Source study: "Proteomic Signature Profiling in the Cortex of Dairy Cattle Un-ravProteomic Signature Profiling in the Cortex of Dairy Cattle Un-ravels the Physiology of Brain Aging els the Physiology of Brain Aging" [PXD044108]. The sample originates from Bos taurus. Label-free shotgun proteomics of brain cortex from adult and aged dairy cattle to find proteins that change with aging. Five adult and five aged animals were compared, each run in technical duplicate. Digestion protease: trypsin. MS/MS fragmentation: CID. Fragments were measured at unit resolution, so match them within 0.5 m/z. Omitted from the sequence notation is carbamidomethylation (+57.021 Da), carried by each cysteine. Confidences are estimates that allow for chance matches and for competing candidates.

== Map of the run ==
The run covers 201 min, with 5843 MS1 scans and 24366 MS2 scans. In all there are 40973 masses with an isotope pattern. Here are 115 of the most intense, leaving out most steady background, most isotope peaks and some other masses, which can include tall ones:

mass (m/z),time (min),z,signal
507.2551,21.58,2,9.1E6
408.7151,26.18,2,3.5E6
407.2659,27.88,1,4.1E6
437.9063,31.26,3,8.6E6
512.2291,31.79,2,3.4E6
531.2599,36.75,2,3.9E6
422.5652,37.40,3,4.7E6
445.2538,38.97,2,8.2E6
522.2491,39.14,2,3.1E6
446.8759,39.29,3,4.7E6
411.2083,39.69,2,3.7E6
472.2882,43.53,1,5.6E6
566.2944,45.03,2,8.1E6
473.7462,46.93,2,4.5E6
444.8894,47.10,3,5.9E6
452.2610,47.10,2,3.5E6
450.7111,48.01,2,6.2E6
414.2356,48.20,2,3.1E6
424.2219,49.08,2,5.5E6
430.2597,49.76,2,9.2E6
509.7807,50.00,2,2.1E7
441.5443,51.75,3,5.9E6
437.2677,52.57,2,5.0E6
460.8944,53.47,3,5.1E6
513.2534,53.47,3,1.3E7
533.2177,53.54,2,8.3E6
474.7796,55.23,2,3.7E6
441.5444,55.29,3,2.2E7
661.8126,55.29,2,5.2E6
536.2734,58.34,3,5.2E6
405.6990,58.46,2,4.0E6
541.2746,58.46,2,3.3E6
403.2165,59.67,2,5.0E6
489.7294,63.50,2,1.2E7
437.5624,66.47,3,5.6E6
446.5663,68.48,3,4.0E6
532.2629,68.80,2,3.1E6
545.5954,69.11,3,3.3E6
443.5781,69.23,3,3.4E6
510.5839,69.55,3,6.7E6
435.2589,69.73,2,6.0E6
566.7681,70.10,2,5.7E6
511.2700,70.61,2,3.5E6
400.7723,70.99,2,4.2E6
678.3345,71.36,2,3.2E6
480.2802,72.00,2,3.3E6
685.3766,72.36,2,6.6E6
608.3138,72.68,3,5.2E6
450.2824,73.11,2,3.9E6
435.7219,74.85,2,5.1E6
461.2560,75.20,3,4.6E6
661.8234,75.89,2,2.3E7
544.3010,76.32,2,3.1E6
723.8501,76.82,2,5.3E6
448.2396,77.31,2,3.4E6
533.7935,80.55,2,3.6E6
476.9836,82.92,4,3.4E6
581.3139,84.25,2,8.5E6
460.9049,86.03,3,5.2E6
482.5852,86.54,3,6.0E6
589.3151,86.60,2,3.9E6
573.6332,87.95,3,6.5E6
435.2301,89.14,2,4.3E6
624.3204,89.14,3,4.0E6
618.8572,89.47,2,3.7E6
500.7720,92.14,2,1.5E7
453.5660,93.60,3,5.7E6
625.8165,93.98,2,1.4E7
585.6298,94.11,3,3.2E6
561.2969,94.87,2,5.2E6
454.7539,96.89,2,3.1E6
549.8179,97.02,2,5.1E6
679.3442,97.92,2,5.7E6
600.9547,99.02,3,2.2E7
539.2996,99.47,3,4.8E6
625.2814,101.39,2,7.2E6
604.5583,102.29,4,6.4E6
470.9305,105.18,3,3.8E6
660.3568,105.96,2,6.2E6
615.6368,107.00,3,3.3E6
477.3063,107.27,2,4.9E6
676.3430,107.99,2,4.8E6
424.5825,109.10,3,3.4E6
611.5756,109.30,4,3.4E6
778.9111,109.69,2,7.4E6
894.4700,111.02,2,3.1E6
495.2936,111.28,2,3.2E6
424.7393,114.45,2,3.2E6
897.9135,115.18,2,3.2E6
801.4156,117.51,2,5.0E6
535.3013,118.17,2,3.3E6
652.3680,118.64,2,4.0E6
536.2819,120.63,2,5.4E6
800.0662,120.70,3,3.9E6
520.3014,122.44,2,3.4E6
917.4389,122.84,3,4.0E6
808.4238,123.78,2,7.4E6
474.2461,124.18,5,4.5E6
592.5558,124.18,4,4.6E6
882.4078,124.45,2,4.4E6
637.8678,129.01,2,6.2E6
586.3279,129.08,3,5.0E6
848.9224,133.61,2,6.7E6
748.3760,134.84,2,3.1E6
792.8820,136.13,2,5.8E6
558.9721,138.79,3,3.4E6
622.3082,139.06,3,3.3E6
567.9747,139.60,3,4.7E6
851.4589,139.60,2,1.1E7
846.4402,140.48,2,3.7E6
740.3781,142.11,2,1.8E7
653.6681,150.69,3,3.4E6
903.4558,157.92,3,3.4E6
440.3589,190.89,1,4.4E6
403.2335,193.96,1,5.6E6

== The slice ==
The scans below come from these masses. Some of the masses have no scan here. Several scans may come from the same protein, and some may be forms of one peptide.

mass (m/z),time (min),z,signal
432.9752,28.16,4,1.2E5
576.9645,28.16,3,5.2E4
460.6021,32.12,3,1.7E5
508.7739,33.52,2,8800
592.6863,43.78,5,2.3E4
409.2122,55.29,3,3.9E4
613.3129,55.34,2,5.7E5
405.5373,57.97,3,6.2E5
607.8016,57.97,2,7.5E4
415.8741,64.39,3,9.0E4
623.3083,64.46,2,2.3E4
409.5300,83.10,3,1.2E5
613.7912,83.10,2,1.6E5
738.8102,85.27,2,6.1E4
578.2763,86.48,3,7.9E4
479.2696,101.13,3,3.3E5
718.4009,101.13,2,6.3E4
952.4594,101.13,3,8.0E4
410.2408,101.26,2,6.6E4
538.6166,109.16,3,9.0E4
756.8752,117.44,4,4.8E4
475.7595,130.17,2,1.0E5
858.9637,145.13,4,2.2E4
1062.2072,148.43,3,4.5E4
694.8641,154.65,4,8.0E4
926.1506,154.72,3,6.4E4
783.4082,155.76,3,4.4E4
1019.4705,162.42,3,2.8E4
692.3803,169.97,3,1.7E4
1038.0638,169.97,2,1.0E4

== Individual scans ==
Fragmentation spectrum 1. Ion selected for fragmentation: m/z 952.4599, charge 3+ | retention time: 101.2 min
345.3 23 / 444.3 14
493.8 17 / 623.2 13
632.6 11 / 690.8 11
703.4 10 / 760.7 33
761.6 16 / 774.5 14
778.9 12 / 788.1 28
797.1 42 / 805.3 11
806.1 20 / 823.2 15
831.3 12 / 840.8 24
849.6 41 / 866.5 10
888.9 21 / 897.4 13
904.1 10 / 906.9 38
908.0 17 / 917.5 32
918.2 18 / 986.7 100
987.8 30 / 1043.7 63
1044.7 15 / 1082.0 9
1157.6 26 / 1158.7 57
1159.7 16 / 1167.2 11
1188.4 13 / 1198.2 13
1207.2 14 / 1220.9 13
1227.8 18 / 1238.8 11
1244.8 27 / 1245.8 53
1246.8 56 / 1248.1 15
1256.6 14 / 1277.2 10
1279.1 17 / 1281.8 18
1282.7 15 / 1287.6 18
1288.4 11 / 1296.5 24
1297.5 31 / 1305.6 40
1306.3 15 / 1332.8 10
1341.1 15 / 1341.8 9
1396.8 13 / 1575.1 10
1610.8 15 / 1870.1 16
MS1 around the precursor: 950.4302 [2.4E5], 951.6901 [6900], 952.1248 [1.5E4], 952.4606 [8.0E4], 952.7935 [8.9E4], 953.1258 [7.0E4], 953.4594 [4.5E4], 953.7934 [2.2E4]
Potential peptides:
  FRGAGTTSSTDSLDTLSN[Deamidated]GPEGCVVVAR	85%
  something unlisted	15%
Peak labels:
m/z 345.3: y3
m/z 444.3: y4
m/z 493.8: y9 2+
m/z 703.4: y6
m/z 760.7: y7
m/z 761.6: y7 isotope
m/z 788.1: y15 2+
m/z 797.1: b16-H2O 2+
m/z 806.1: b16 2+
m/z 849.6: b17 2+
m/z 906.9: b18 2+
m/z 986.7: y9
m/z 987.8: y9 isotope
m/z 1043.7: y10
m/z 1044.7: y10 isotope
m/z 1158.7: y11
m/z 1159.7: y11 isotope
m/z 1227.8: y12-H2O
m/z 1245.8: y12
m/z 1281.8: b13
m/z 1282.7: b13 isotope
m/z 1305.6: b26 2+
m/z 1396.8: b14
m/z 1610.8: b16
m/z 1870.1: b19

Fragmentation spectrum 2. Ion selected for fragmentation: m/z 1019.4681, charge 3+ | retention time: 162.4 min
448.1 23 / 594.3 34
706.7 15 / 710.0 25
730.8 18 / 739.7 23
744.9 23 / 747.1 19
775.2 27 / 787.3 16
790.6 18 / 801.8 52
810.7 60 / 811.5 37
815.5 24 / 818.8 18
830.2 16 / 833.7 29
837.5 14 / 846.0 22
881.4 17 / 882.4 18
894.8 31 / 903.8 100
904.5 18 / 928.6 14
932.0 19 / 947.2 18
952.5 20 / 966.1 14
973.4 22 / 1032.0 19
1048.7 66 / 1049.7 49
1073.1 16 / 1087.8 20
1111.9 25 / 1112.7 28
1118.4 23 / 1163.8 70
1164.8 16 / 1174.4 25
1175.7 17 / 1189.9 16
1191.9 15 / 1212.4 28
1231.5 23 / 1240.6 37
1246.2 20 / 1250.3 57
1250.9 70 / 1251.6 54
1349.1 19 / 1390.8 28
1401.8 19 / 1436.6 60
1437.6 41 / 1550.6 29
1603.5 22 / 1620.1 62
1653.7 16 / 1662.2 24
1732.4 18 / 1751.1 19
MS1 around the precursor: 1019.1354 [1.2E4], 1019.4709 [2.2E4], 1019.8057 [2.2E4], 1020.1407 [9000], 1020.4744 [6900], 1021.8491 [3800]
Potential peptides:
  FKEPPAYGPMCDILWSDPLEDFGN[Deamidated]EK	45%
  FKEPPAYGPMCDILWSDPLEDFGNEK as its M+1 isotope	40%
  something unlisted	15%
Either deamidation, or the instrument picked a heavier isotope.
Peak labels (best match):
m/z 448.1: y4
m/z 744.9: b13-H2O 2+
m/z 810.7: b14 2+
m/z 815.5: b7-H2O
m/z 903.8: b15 2+
m/z 947.2: b16 2+
m/z 952.5: y8
m/z 1112.7: y19 2+
m/z 1118.4: b10
m/z 1174.4: b20 2+
m/z 1231.5: b21 2+
m/z 1251.6: y11
m/z 1550.6: y13

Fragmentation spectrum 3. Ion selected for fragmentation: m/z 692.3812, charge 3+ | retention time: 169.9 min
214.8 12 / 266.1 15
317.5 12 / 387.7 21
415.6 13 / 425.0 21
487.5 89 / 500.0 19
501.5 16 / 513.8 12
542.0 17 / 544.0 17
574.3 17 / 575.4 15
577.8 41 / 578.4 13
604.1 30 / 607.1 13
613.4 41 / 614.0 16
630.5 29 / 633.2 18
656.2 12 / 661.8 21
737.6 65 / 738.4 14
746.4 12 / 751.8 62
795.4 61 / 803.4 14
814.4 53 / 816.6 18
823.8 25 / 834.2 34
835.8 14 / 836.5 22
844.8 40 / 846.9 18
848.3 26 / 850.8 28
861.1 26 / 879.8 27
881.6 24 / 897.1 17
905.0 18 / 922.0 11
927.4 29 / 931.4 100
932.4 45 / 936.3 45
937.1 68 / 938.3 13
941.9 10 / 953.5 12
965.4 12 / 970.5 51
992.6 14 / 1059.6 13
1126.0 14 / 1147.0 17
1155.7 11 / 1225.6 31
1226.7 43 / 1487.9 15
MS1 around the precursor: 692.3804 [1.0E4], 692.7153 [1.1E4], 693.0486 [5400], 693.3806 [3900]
Potential peptides:
  TLVEPACGAALAAIYSGLLGK	99%
Peak labels:
m/z 317.5: y3
m/z 487.5: y5
m/z 574.3: y6
m/z 577.8: b12 2+
m/z 613.4: b13 2+
m/z 737.6: y7
m/z 738.4: y7 isotope
m/z 751.8: b15 2+
m/z 814.4: b17-H2O 2+
m/z 823.8: b17 2+
m/z 850.8: y8
m/z 881.6: y18 2+ or b9-H2O
m/z 931.4: y19 2+
m/z 965.4: b20 2+
m/z 970.5: b10
m/z 992.6: y10
m/z 1225.6: b13

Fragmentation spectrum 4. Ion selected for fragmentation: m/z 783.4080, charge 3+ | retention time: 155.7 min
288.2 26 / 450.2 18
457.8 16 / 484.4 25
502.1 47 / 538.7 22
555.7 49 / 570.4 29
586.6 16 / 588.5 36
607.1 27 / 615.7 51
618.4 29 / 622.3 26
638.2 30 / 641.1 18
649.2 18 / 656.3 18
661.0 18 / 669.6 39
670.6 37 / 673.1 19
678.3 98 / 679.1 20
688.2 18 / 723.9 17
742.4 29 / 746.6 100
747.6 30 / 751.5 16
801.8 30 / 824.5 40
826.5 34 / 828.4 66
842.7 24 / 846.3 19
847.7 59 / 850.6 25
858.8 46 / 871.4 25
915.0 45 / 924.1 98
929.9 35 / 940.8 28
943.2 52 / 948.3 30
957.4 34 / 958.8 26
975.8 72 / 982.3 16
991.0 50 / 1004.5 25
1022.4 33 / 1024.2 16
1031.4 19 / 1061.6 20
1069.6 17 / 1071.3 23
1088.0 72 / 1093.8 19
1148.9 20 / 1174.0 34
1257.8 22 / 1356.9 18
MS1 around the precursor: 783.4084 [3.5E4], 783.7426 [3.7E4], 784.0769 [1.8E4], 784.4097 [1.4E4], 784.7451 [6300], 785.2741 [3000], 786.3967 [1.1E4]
Potential peptides:
  DTLEKQEESITVQTMIDVLR	99%
Peak labels:
m/z 484.4: y4-H2O
m/z 588.5: y10 2+
m/z 615.7: y5
m/z 638.2: b11 2+
m/z 746.6: y6
m/z 747.6: y6 isotope
m/z 751.5: b13 2+
m/z 826.5: b7-H2O
m/z 847.7: y7
m/z 858.8: b15-H2O 2+
m/z 924.1: b16 2+
m/z 958.8: y8-NH3
m/z 975.8: y8
m/z 1022.4: b18-H2O 2+
m/z 1031.4: b18 2+
m/z 1088.0: b19 2+

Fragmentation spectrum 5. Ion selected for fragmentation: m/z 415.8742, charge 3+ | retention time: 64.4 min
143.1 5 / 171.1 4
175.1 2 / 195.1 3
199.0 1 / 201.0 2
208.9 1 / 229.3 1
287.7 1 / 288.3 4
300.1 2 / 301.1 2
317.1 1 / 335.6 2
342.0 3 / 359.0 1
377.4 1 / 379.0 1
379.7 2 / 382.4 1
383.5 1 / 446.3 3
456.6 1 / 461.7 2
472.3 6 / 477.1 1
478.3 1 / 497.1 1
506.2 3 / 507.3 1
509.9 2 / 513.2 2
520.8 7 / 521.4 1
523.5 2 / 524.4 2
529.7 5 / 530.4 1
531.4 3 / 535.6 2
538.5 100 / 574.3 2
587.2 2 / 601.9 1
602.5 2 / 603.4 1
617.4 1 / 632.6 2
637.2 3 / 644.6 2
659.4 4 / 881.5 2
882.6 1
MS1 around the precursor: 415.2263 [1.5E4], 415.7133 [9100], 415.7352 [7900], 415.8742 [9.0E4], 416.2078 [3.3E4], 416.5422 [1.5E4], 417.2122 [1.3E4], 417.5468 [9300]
Potential peptides:
  GIGHFCQEVAK	99%
Peak labels:
m/z 143.1: a2
m/z 171.1: b2
m/z 201.0: y2-NH3
m/z 300.1: y3-NH3
m/z 446.3: y4
m/z 538.5: y9 2+

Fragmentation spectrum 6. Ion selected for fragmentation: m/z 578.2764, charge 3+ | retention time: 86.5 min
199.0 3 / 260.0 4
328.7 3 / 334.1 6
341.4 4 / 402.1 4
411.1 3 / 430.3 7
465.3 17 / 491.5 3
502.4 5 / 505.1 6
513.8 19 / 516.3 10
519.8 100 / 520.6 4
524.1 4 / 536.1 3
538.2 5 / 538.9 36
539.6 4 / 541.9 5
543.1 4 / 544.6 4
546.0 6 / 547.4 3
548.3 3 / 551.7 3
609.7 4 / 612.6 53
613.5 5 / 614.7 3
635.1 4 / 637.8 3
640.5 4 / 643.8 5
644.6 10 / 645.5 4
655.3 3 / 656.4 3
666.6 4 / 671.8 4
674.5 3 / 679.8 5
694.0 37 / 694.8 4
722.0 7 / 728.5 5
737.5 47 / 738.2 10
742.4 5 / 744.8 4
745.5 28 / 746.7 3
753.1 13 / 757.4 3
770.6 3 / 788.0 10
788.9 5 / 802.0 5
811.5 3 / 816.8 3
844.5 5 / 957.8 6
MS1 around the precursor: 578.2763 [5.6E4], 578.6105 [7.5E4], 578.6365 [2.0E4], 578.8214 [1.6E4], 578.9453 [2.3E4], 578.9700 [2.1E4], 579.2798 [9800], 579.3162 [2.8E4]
Potential peptides:
  TGTSYFFGGCPKPASR	98%
Peak labels:
m/z 260.0: b3
m/z 430.3: y4
m/z 465.3: y9 2+
m/z 519.8: y14-H2O 3+
m/z 538.9: y10 2+
m/z 612.6: y11 2+
m/z 655.3: y6
m/z 694.0: y12 2+
m/z 737.5: y13 2+
m/z 788.0: y14 2+

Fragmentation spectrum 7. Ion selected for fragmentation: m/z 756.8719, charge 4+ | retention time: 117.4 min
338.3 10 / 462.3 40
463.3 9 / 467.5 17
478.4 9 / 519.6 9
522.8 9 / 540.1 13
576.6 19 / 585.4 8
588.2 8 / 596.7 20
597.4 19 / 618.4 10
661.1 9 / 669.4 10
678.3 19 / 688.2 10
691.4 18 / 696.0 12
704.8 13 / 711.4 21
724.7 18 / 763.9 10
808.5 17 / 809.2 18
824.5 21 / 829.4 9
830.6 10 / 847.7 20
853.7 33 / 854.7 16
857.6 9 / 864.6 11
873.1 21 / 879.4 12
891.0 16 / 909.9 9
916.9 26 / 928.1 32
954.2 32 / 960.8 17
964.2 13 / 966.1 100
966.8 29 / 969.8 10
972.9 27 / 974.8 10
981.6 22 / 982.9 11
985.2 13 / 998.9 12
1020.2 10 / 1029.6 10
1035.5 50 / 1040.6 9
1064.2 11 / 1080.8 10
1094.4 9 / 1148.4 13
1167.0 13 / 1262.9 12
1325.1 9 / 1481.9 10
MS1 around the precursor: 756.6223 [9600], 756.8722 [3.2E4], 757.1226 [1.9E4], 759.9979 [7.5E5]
Potential peptides:
  KLLEAHEEQNSEAYTEAVKEFDSISR as its M+1 isotope	80%
  something unlisted	20%
Peak labels:
m/z 462.3: y4
m/z 463.3: y4 isotope
m/z 467.5: b4-NH3
m/z 540.1: b9 2+
m/z 724.7: y6 or b19 3+
m/z 808.5: y14 2+
m/z 847.7: y22 3+
m/z 853.7: y7
m/z 854.7: y7 isotope
m/z 916.9: y16 2+
m/z 928.1: b16-H2O 2+
m/z 966.1: y25 3+
m/z 972.9: b17 2+
m/z 981.6: y8
m/z 1080.8: y9

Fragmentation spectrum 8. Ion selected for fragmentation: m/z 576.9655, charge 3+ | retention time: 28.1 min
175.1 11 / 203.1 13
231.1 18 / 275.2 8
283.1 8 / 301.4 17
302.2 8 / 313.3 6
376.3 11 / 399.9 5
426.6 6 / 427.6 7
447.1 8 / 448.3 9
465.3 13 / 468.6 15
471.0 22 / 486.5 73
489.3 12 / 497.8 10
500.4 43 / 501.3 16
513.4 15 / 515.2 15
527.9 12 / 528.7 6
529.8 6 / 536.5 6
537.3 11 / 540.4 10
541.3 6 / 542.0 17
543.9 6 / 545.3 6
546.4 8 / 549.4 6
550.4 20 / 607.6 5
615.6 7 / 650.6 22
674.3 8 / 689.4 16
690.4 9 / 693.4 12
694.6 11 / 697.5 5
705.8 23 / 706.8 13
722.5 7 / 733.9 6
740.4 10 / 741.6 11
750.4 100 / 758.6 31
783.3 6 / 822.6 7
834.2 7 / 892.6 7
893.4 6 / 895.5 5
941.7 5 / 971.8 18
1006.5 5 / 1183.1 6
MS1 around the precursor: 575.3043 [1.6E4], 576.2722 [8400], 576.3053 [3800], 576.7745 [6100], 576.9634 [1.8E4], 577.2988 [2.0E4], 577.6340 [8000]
Potential peptides:
  TEAQAKEPGKEASTPGK	99%
Peak labels:
m/z 203.1: a2
m/z 231.1: b2
m/z 301.4: y3
m/z 486.5: y10 2+
m/z 489.3: y5
m/z 500.4: y15 3+
m/z 542.0: y11-H2O 2+
m/z 650.6: y13 2+
m/z 689.4: y7
m/z 690.4: y7 isotope
m/z 740.4: b7-H2O
m/z 758.6: b7
m/z 895.5: b9-NH3
m/z 971.8: y10

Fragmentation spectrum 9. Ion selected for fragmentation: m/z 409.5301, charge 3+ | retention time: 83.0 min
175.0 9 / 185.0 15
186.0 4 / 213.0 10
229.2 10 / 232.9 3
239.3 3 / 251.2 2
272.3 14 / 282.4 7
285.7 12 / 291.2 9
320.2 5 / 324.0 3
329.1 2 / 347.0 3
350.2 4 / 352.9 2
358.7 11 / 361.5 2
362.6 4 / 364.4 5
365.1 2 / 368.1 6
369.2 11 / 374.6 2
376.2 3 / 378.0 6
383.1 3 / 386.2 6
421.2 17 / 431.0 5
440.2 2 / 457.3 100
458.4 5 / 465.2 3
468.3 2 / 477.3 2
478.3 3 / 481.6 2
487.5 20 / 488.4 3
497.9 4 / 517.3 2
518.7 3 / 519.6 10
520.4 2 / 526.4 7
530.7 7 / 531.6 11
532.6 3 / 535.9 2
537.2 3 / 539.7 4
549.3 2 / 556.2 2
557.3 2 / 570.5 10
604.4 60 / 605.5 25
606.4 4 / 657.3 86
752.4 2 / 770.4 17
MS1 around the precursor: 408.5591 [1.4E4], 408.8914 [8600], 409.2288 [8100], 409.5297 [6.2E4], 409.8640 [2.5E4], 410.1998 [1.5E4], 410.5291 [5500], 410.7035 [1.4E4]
Potential peptides:
  HWSDMLANPR	90%
Peak labels:
m/z 175.0: y1
m/z 229.2: y4 2+
m/z 272.3: y2
m/z 285.7: y5 2+
m/z 369.2: y3-NH3
m/z 421.2: b7 2+
m/z 457.3: y4
m/z 458.4: y4 isotope
m/z 478.3: b8 2+
m/z 526.4: b4
m/z 570.5: y5
m/z 657.3: b5
m/z 770.4: b6

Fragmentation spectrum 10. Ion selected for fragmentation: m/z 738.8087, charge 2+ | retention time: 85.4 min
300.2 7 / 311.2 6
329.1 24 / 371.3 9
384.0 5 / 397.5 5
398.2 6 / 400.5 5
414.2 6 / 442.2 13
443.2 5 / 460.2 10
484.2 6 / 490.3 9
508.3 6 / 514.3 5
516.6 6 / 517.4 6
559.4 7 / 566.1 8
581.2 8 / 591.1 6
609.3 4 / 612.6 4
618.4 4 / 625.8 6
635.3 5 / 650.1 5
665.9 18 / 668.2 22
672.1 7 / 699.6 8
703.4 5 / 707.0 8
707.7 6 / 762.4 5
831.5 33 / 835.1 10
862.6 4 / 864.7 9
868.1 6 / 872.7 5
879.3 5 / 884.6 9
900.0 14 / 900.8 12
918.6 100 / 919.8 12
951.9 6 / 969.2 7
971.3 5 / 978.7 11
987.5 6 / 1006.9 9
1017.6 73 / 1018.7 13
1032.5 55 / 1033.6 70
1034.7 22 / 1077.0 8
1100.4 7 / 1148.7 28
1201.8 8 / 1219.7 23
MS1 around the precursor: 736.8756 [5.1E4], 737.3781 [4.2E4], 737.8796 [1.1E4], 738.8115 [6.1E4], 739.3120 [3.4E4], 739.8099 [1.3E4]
Potential peptides:
  CPAMVSYCMTTR	99%
Peak labels:
m/z 311.2: b3-H2O
m/z 329.1: b3
m/z 442.2: b4-H2O
m/z 443.2: b4-H2O isotope
m/z 460.2: b4
m/z 490.3: y4-H2O
m/z 508.3: y4
m/z 559.4: b5
m/z 566.1: y9-H2O 2+
m/z 618.4: a6
m/z 668.2: y5
m/z 831.5: y6
m/z 918.6: y7
m/z 919.8: y7 isotope
m/z 1017.6: y8
m/z 1018.7: y8 isotope
m/z 1100.4: b9
m/z 1148.7: y9
m/z 1201.8: b10 or y10-H2O
m/z 1219.7: y10

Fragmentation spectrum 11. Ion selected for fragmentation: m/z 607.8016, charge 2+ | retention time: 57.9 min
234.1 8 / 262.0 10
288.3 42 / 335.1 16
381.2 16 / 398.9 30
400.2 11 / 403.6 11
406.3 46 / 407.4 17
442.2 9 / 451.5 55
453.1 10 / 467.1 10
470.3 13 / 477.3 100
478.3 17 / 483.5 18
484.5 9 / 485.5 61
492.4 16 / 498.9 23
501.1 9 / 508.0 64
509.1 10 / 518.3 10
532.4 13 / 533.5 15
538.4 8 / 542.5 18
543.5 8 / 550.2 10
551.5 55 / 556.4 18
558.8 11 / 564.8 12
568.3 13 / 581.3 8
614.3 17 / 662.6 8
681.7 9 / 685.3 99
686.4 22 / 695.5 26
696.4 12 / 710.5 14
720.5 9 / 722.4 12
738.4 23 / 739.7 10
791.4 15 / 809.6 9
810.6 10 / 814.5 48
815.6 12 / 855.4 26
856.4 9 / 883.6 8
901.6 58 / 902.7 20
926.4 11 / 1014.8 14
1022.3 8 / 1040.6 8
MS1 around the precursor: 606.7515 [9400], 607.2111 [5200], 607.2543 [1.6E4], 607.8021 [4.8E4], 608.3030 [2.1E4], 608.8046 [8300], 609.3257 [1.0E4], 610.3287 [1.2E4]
Potential peptides:
  LSLSEAHAACR	99%
Peak labels:
m/z 335.1: y2
m/z 406.3: y3
m/z 407.4: y3 isotope
m/z 451.5: y8 2+
m/z 477.3: y4
m/z 478.3: y4 isotope
m/z 508.0: y9 2+
m/z 551.5: y10 2+
m/z 614.3: y5
m/z 685.3: y6
m/z 686.4: y6 isotope
m/z 738.4: b7
m/z 791.4: b8-H2O
m/z 809.6: b8
m/z 814.5: y7
m/z 815.6: y7 isotope
m/z 901.6: y8
m/z 902.7: y8 isotope
m/z 1022.3: b10-H2O
m/z 1040.6: b10

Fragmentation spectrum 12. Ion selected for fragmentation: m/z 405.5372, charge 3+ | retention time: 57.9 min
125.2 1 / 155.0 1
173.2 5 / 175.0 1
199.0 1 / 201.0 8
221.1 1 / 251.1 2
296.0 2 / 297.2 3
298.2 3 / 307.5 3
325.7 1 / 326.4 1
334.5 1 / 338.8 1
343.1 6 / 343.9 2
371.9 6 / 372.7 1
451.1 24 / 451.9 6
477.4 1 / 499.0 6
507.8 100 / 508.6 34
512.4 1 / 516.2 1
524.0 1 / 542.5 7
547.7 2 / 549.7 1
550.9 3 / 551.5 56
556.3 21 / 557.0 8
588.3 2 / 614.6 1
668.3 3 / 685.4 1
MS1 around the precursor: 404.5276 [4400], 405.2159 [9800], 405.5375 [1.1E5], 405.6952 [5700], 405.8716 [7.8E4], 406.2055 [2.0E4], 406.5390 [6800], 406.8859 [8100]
The same neutral mass as scan 11, at another charge and at about the same time. Shared peaks include scan 11's y8 2+, y9 2+ and y10 2+.
Potential peptides:
  LSLSEAHAACR	99%
Peak labels:
m/z 173.2: a2
m/z 201.0: b2
m/z 307.5: y5 2+
m/z 343.1: y6 2+
m/z 451.1: y8 2+
m/z 507.8: y9 2+
m/z 542.5: y10-H2O 2+
m/z 551.5: y10 2+
m/z 668.3: y6-NH3

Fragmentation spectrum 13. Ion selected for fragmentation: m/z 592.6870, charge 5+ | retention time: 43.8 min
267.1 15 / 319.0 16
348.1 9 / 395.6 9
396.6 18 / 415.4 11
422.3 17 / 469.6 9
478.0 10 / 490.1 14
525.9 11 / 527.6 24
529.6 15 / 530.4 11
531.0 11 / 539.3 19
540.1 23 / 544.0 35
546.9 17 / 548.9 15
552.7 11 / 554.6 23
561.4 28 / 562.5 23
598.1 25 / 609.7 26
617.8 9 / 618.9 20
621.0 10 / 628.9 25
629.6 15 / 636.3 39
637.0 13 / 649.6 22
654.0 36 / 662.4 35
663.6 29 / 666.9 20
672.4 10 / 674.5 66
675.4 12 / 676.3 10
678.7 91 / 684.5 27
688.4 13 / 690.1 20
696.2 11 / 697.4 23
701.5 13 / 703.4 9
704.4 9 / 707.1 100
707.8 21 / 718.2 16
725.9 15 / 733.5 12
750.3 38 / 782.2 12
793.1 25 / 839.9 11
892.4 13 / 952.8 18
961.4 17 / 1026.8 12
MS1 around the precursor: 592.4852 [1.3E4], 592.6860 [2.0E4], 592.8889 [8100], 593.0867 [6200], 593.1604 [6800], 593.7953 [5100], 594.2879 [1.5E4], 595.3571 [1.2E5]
Potential peptides:
  TM[Oxidation]VVHEKPDDLGRGGN[Deamidated]EESTKTGNAGSR	50%
  TM[Oxidation]VVHEKPDDLGRGGNEESTKTGNAGSR as its M+1 isotope	25%
  TM[Oxidation]VVHEKPDDLGRGGNEESTKTGN[Deamidated]AGSR	5%
  TM[Oxidation]VVHEKPDDLGR[Deamidated]GGNEESTKTGNAGSR	5%
Peak labels (best match):
m/z 319.0: y3
m/z 348.1: b3
m/z 561.4: y6
m/z 636.3: y19 3+
m/z 662.4: y7
m/z 707.1: y21 3+
m/z 733.5: y15 2+
m/z 839.9: y17 2+

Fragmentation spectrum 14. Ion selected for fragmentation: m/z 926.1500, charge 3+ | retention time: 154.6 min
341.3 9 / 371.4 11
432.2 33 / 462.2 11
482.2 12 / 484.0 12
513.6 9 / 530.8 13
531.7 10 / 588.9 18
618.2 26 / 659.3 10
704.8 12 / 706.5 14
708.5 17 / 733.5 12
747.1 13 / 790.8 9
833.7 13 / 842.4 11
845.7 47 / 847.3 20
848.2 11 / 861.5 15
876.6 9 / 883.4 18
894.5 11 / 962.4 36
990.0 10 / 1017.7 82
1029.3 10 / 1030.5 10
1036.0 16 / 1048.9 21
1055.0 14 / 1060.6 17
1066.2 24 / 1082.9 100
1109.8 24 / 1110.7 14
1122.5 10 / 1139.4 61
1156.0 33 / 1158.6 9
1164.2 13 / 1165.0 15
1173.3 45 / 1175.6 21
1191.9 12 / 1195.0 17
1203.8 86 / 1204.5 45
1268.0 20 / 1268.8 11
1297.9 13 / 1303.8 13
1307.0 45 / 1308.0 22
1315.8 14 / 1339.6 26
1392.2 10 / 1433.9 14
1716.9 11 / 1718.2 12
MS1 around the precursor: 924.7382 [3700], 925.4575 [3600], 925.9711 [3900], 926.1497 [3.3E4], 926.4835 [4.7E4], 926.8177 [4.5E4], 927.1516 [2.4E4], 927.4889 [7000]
Potential peptides:
  ELKELLQTELSGFLDAQKDADAVDK	99%
Peak labels:
m/z 371.4: b3
m/z 432.2: y4
m/z 482.2: b4-H2O
m/z 530.8: y10 2+
m/z 618.2: y6
m/z 708.5: b6-H2O
m/z 733.5: y7
m/z 747.1: y14 2+
m/z 790.8: y15 2+
m/z 845.7: y23 3+
m/z 847.3: y16 2+
m/z 861.5: y8
m/z 883.4: y24 3+
m/z 894.5: b16 2+
m/z 962.4: y18 2+
m/z 1060.6: y10
m/z 1082.9: y20 2+
m/z 1139.4: y21 2+
m/z 1158.6: y11-NH3
m/z 1164.2: b21-H2O 2+
m/z 1173.3: b21 2+
m/z 1175.6: y11
m/z 1203.8: y22 2+
m/z 1268.0: y23 2+
m/z 1307.0: b24-H2O 2+ or b24-NH3 2+
m/z 1716.9: b15

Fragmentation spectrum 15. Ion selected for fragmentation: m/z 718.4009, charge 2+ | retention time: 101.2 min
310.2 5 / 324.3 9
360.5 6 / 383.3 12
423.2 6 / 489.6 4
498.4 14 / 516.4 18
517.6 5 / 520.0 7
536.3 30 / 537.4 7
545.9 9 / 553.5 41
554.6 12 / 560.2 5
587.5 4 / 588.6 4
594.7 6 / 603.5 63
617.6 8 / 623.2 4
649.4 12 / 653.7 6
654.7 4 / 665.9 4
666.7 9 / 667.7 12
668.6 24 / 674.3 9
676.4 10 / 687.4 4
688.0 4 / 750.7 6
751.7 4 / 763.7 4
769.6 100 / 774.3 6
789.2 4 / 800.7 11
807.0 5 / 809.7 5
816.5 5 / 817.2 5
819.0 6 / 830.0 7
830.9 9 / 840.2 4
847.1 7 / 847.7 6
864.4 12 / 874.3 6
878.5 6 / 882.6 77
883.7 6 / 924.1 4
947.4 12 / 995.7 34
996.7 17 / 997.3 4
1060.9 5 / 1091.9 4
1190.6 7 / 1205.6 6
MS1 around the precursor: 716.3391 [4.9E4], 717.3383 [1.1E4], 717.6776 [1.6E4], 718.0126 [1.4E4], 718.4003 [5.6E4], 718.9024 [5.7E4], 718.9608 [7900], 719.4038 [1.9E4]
Potential peptides:
  ETPILITN[Deamidated]GLHAR	99%
Peak labels:
m/z 310.2: b3-H2O
m/z 383.3: y3
m/z 423.2: b4-H2O
m/z 498.4: y9 2+
m/z 536.3: b5-H2O or y5-NH3
m/z 545.9: y10-H2O 2+
m/z 553.5: y5
m/z 603.5: y11 2+
m/z 649.4: b6-H2O
m/z 667.7: b6
m/z 668.6: y6
m/z 750.7: b7-H2O
m/z 751.7: b7-H2O isotope
m/z 769.6: y7
m/z 882.6: y8
m/z 995.7: y9
m/z 996.7: y9 isotope

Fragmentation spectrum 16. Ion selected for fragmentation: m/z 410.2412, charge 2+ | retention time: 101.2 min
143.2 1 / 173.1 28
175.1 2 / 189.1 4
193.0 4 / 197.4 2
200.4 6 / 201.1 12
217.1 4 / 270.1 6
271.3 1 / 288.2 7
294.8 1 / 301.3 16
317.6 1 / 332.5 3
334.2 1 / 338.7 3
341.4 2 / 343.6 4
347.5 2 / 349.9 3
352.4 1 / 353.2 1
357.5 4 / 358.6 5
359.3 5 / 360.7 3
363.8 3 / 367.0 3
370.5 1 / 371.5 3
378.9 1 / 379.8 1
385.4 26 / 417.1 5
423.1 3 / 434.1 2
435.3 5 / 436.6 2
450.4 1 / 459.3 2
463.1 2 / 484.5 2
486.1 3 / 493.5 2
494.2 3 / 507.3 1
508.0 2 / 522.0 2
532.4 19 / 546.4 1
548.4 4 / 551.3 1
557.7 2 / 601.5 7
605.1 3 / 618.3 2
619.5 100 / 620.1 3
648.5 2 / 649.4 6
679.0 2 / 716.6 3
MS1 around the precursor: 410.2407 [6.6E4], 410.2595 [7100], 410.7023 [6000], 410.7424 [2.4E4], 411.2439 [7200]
Potential peptides:
  SISFLPR	99%
Peak labels:
m/z 173.1: a2
m/z 201.1: b2
m/z 288.2: b3
m/z 301.3: y5-H2O 2+
m/z 385.4: y3
m/z 435.3: b4
m/z 532.4: y4
m/z 548.4: b5
m/z 601.5: y5-H2O
m/z 619.5: y5

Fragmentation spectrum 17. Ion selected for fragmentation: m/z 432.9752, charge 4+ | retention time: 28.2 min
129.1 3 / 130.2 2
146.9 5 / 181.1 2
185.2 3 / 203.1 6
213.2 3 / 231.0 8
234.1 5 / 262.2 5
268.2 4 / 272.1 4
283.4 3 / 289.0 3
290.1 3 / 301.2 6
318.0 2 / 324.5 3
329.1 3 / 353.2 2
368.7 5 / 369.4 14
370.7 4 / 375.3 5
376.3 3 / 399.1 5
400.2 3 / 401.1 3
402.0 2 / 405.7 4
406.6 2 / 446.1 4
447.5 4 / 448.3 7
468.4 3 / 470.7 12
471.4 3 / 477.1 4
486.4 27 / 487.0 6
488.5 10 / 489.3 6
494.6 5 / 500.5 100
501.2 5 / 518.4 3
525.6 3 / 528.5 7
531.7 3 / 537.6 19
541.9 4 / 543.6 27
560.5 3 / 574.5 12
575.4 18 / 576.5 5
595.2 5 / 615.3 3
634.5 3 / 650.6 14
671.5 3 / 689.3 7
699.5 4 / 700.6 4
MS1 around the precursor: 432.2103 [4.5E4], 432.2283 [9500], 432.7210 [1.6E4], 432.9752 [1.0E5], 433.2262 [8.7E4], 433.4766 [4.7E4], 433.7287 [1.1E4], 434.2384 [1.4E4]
The same neutral mass as scan 8, at another charge and at about the same time. The peaks in common include that scan's b2, y3, y7, y10 2+, y13 2+ and y15 3+.
Potential peptides:
  TEAQAKEPGKEASTPGK	99%
Peak labels:
m/z 203.1: a2
m/z 231.0: b2
m/z 301.2: y3
m/z 486.4: y10 2+
m/z 500.5: y15 3+
m/z 501.2: b5
m/z 543.6: y16 3+
m/z 650.6: y13 2+
m/z 689.3: y7

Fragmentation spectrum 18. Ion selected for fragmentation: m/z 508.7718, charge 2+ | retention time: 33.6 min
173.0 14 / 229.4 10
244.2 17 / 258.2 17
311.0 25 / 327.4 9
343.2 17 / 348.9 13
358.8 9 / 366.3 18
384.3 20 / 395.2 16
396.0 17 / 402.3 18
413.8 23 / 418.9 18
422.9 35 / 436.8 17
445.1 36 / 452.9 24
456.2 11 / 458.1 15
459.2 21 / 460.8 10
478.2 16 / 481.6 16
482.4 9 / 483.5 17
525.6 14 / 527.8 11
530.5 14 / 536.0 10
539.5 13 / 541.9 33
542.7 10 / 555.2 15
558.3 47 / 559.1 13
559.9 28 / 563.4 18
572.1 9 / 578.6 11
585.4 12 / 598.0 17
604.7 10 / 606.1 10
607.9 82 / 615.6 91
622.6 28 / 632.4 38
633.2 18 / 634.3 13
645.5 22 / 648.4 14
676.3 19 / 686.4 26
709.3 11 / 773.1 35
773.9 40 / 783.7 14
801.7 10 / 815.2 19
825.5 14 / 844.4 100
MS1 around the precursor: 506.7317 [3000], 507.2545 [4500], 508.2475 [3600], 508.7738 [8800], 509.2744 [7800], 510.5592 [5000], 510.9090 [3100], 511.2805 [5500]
Potential peptides:
  TAASAPANVSK	60%
  something unlisted	40%
Peak labels:
m/z 173.0: b2
m/z 244.2: b3
m/z 402.3: b5
m/z 422.9: y9 2+
m/z 615.6: y6
m/z 686.4: y7
m/z 773.1: y8
m/z 844.4: y9

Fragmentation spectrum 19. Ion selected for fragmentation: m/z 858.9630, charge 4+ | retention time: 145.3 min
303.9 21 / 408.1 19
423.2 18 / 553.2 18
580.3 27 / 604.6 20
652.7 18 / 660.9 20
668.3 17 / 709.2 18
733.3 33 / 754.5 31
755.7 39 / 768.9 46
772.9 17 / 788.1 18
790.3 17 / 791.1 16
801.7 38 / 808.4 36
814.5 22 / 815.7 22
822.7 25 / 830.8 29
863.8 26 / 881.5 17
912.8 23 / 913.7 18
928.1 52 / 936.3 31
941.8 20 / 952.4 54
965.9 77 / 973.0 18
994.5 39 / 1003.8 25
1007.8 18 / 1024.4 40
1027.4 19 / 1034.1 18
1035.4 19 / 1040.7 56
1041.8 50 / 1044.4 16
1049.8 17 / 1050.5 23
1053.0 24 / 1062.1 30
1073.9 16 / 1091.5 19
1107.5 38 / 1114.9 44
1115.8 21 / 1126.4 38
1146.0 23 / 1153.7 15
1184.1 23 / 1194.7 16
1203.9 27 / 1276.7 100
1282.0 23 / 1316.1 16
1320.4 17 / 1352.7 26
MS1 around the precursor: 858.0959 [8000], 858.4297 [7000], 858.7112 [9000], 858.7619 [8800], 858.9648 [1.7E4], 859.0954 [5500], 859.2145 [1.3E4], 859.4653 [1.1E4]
Potential peptides:
  IPTLLNTQPLLELDYTATDRHPQ[Deamidated]ALEAAQAK	40%
  IPTLLNTQPLLELDYTATDRHPQALEAAQ[Deamidated]AK	30%
  IPTLLNTQPLLELDYTATDR[Deamidated]HPQALEAAQAK	10%
  something unlisted	20%
Too few site-determining ions to place the modification firmly.
Peak labels (best match):
m/z 660.9: y12 2+
m/z 768.9: y14 2+
m/z 801.7: y8
m/z 881.5: b8
m/z 928.1: y25 3+
m/z 936.3: y17 2+
m/z 965.9: y26 3+
m/z 994.5: y18 2+
m/z 1003.8: y27 3+
m/z 1027.4: y10
m/z 1050.5: y19 2+
m/z 1091.5: b10
m/z 1107.5: y30 3+
m/z 1114.9: y20 2+
m/z 1194.7: b21-H2O 2+
m/z 1203.9: b21 2+
m/z 1276.7: y23 2+

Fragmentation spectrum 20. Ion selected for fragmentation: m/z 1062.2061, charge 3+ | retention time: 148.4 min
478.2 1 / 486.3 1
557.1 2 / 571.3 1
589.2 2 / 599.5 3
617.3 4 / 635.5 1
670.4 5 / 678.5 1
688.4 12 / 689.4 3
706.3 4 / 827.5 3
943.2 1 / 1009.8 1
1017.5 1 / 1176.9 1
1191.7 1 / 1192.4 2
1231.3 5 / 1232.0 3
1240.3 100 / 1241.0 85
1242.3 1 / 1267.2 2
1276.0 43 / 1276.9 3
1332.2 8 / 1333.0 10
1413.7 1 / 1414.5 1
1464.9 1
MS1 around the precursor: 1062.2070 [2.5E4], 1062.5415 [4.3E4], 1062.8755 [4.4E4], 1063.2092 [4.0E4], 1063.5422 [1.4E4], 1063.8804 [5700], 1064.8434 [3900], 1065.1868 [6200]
Potential peptides:
  GTVTYIAPPGNYDTSDVVLELEFEGIKEK	60%
  something unlisted	40%
Peak labels:
m/z 617.3: b6-H2O
m/z 688.4: b7-H2O
m/z 689.4: b7-H2O isotope
m/z 706.3: b7
m/z 1231.3: y22-H2O 2+
m/z 1240.3: y22 2+
m/z 1276.0: y23 2+
m/z 1332.2: y24 2+

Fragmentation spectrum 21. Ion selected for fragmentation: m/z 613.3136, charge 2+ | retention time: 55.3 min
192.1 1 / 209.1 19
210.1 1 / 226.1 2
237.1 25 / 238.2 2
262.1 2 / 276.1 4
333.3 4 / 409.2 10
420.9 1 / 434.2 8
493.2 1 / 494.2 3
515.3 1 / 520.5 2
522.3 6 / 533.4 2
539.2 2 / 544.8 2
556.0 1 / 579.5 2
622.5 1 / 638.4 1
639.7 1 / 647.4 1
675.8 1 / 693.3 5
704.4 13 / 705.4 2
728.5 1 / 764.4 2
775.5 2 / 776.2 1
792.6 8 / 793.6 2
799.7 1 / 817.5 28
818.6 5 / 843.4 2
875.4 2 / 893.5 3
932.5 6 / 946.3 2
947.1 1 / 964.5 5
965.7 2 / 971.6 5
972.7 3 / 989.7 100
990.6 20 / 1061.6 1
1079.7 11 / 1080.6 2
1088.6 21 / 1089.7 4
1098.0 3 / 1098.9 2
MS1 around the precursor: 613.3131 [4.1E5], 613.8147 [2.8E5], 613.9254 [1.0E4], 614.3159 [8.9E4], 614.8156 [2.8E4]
Potential peptides:
  HVGDLGNVTADK	99%
Peak labels:
m/z 209.1: a2
m/z 237.1: b2
m/z 262.1: y2
m/z 276.1: b3-H2O
m/z 333.3: y3
m/z 409.2: b4
m/z 434.2: y4
m/z 494.2: a5
m/z 522.3: b5
m/z 533.4: y5
m/z 579.5: b6
m/z 693.3: b7
m/z 704.4: y7
m/z 705.4: y7 isotope
m/z 792.6: b8
m/z 793.6: b8 isotope
m/z 817.5: y8
m/z 818.6: y8 isotope
m/z 875.4: b9-H2O
m/z 893.5: b9
m/z 932.5: y9
m/z 964.5: b10
m/z 971.6: y10-H2O
m/z 989.7: y10
m/z 990.6: y10 isotope
m/z 1079.7: b11
m/z 1080.6: b11 isotope
m/z 1088.6: y11
m/z 1089.7: y11 isotope

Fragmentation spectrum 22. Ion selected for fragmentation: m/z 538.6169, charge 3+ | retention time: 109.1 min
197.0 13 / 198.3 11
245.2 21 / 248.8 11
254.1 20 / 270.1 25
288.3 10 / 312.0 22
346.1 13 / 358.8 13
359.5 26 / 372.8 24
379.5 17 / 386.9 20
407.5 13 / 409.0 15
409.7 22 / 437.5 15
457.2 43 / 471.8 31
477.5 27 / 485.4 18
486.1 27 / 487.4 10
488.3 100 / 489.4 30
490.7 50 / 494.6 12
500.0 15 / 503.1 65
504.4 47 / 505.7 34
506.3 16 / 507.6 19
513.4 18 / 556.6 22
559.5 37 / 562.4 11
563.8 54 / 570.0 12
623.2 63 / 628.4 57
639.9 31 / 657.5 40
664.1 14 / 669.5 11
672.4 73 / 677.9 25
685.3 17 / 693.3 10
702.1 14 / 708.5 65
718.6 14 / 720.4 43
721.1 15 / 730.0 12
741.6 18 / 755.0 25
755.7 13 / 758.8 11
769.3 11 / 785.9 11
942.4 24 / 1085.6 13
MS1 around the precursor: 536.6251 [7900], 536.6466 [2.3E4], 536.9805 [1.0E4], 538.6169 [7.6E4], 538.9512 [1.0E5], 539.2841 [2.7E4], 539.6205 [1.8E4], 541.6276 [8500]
Potential peptides:
  TPRPMTEELAEALR	99%
Peak labels:
m/z 288.3: y2
m/z 407.5: b7 2+
m/z 471.8: b8 2+
m/z 488.3: y4
m/z 489.4: y4 isotope
m/z 559.5: y5
m/z 563.8: b10 2+
m/z 628.4: b11 2+
m/z 664.1: b12 2+
m/z 672.4: y6
m/z 708.5: y12 2+
m/z 720.4: b13 2+
m/z 942.4: b8

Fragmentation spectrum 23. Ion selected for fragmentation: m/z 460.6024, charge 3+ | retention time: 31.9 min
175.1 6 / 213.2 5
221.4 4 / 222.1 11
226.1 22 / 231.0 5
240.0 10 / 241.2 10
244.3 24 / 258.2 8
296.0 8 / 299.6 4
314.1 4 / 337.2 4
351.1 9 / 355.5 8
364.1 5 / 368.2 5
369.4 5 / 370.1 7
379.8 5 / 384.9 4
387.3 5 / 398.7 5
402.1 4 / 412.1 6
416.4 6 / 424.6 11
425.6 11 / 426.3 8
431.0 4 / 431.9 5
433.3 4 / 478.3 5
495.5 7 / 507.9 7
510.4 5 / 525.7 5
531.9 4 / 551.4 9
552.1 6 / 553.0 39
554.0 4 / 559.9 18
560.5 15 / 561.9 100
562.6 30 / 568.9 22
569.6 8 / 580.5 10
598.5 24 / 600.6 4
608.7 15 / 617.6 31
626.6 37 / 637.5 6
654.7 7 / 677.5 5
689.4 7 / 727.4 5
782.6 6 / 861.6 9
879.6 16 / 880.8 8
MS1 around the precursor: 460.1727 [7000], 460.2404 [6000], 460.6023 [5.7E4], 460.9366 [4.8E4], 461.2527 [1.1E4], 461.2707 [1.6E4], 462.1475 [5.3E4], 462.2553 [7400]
Potential peptides:
  KEPAVEKPKEPK	99%
Peak labels:
m/z 241.2: b2-NH3
m/z 244.3: y2
m/z 258.2: b2
m/z 426.3: b4
m/z 553.0: y10-H2O 2+
m/z 559.9: b10-H2O 2+
m/z 561.9: y10 2+
m/z 568.9: b10 2+
m/z 580.5: y5-H2O
m/z 598.5: y5
m/z 608.7: b11-H2O 2+
m/z 617.6: b11 2+
m/z 626.6: y11 2+
m/z 637.5: b6-NH3
m/z 782.6: b7
m/z 861.6: b8-H2O
m/z 879.6: b8
m/z 880.8: b8 isotope

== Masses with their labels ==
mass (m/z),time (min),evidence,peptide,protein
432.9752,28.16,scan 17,TEAQAKEPGKEASTPGK,NEFH
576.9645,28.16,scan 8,TEAQAKEPGKEASTPGK,NEFH
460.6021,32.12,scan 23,KEPAVEKPKEPK,NEFH
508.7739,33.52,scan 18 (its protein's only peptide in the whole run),TAASAPANVSK (uncertain),"REPS1, if the peptide is right (rests on one peptide)"
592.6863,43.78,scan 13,TM[Oxidation]VVHEKPDDLGRGGN[Deamidated]EESTKTGNAGSR (modification uncertain),SOD1
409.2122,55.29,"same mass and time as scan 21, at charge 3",HVGDLGNVTADK,SOD1
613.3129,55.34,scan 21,HVGDLGNVTADK,SOD1
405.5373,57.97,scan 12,LSLSEAHAACR,HAPLN2
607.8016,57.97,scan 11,LSLSEAHAACR,HAPLN2
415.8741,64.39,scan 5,GIGHFCQEVAK,SDSL
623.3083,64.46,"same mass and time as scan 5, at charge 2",GIGHFCQEVAK,SDSL
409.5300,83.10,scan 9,HWSDMLANPR,SYT1
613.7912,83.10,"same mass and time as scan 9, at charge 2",HWSDMLANPR,SYT1
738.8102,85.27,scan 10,CPAMVSYCMTTR,LYNX1
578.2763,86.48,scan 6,TGTSYFFGGCPKPASR,CNTNAP1
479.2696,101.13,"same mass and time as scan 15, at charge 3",ETPILITN[Deamidated]GLHAR,HAPLN2
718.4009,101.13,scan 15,ETPILITN[Deamidated]GLHAR,HAPLN2
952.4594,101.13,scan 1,FRGAGTTSSTDSLDTLSN[Deamidated]GPEGCVVVAR,NEFH
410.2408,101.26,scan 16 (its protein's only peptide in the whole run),SISFLPR,UTP20 (rests on one peptide)
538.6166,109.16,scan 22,TPRPMTEELAEALR,CNTNAP1
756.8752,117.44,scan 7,KLLEAHEEQNSEAYTEAVKEFDSISR as its M+1 isotope (uncertain),"NAPB, if the peptide is right"
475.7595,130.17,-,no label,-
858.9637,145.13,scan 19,IPTLLNTQPLLELDYTATDRHPQ[Deamidated]ALEAAQAK (site uncertain),FASN
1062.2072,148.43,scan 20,GTVTYIAPPGNYDTSDVVLELEFEGIKEK (uncertain),"ATP6V1A, if the peptide is right"
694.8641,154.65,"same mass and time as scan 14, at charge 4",ELKELLQTELSGFLDAQKDADAVDK,S100A1
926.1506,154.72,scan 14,ELKELLQTELSGFLDAQKDADAVDK,S100A1
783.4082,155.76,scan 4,DTLEKQEESITVQTMIDVLR,SCRN1
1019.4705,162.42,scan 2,FKEPPAYGPMCDILWSDPLEDFGN[Deamidated]EK (uncertain),PPP3CA
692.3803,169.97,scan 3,TLVEPACGAALAAIYSGLLGK,SDSL
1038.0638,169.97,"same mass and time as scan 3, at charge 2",TLVEPACGAALAAIYSGLLGK,SDSL

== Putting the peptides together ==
- Scans 1, 8, 17 and 23: 3 peptides of Neurofilament heavy polypeptide (NEFH, A0AAA9TL86). These scans cover residues 63-90, 924-935 and 1023-1039 of its 1069 residues.
- Scans 3 and 5: 2 peptides of L-serine deaminase (SDSL, A5PKH5). These scans cover residues 51-61 and 270-290 of its 329 residues.
- Scans 6 and 22: 2 peptides of Contactin associated protein 1 (CNTNAP1, F1MJQ2). These scans cover residues 478-493 and 1227-1240 of its 1388 residues.
- Scans 11, 12 and 15: 2 peptides of Hyaluronan and proteoglycan link protein 2 (HAPLN2, Q0VD13). These scans cover residues 81-93 and 257-267 of its 340 residues.
- Scans 13 and 21: 2 peptides of Superoxide dismutase [Cu-Zn] (SOD1, P00442). These scans cover residues 79-90 and 115-142 of its 152 residues.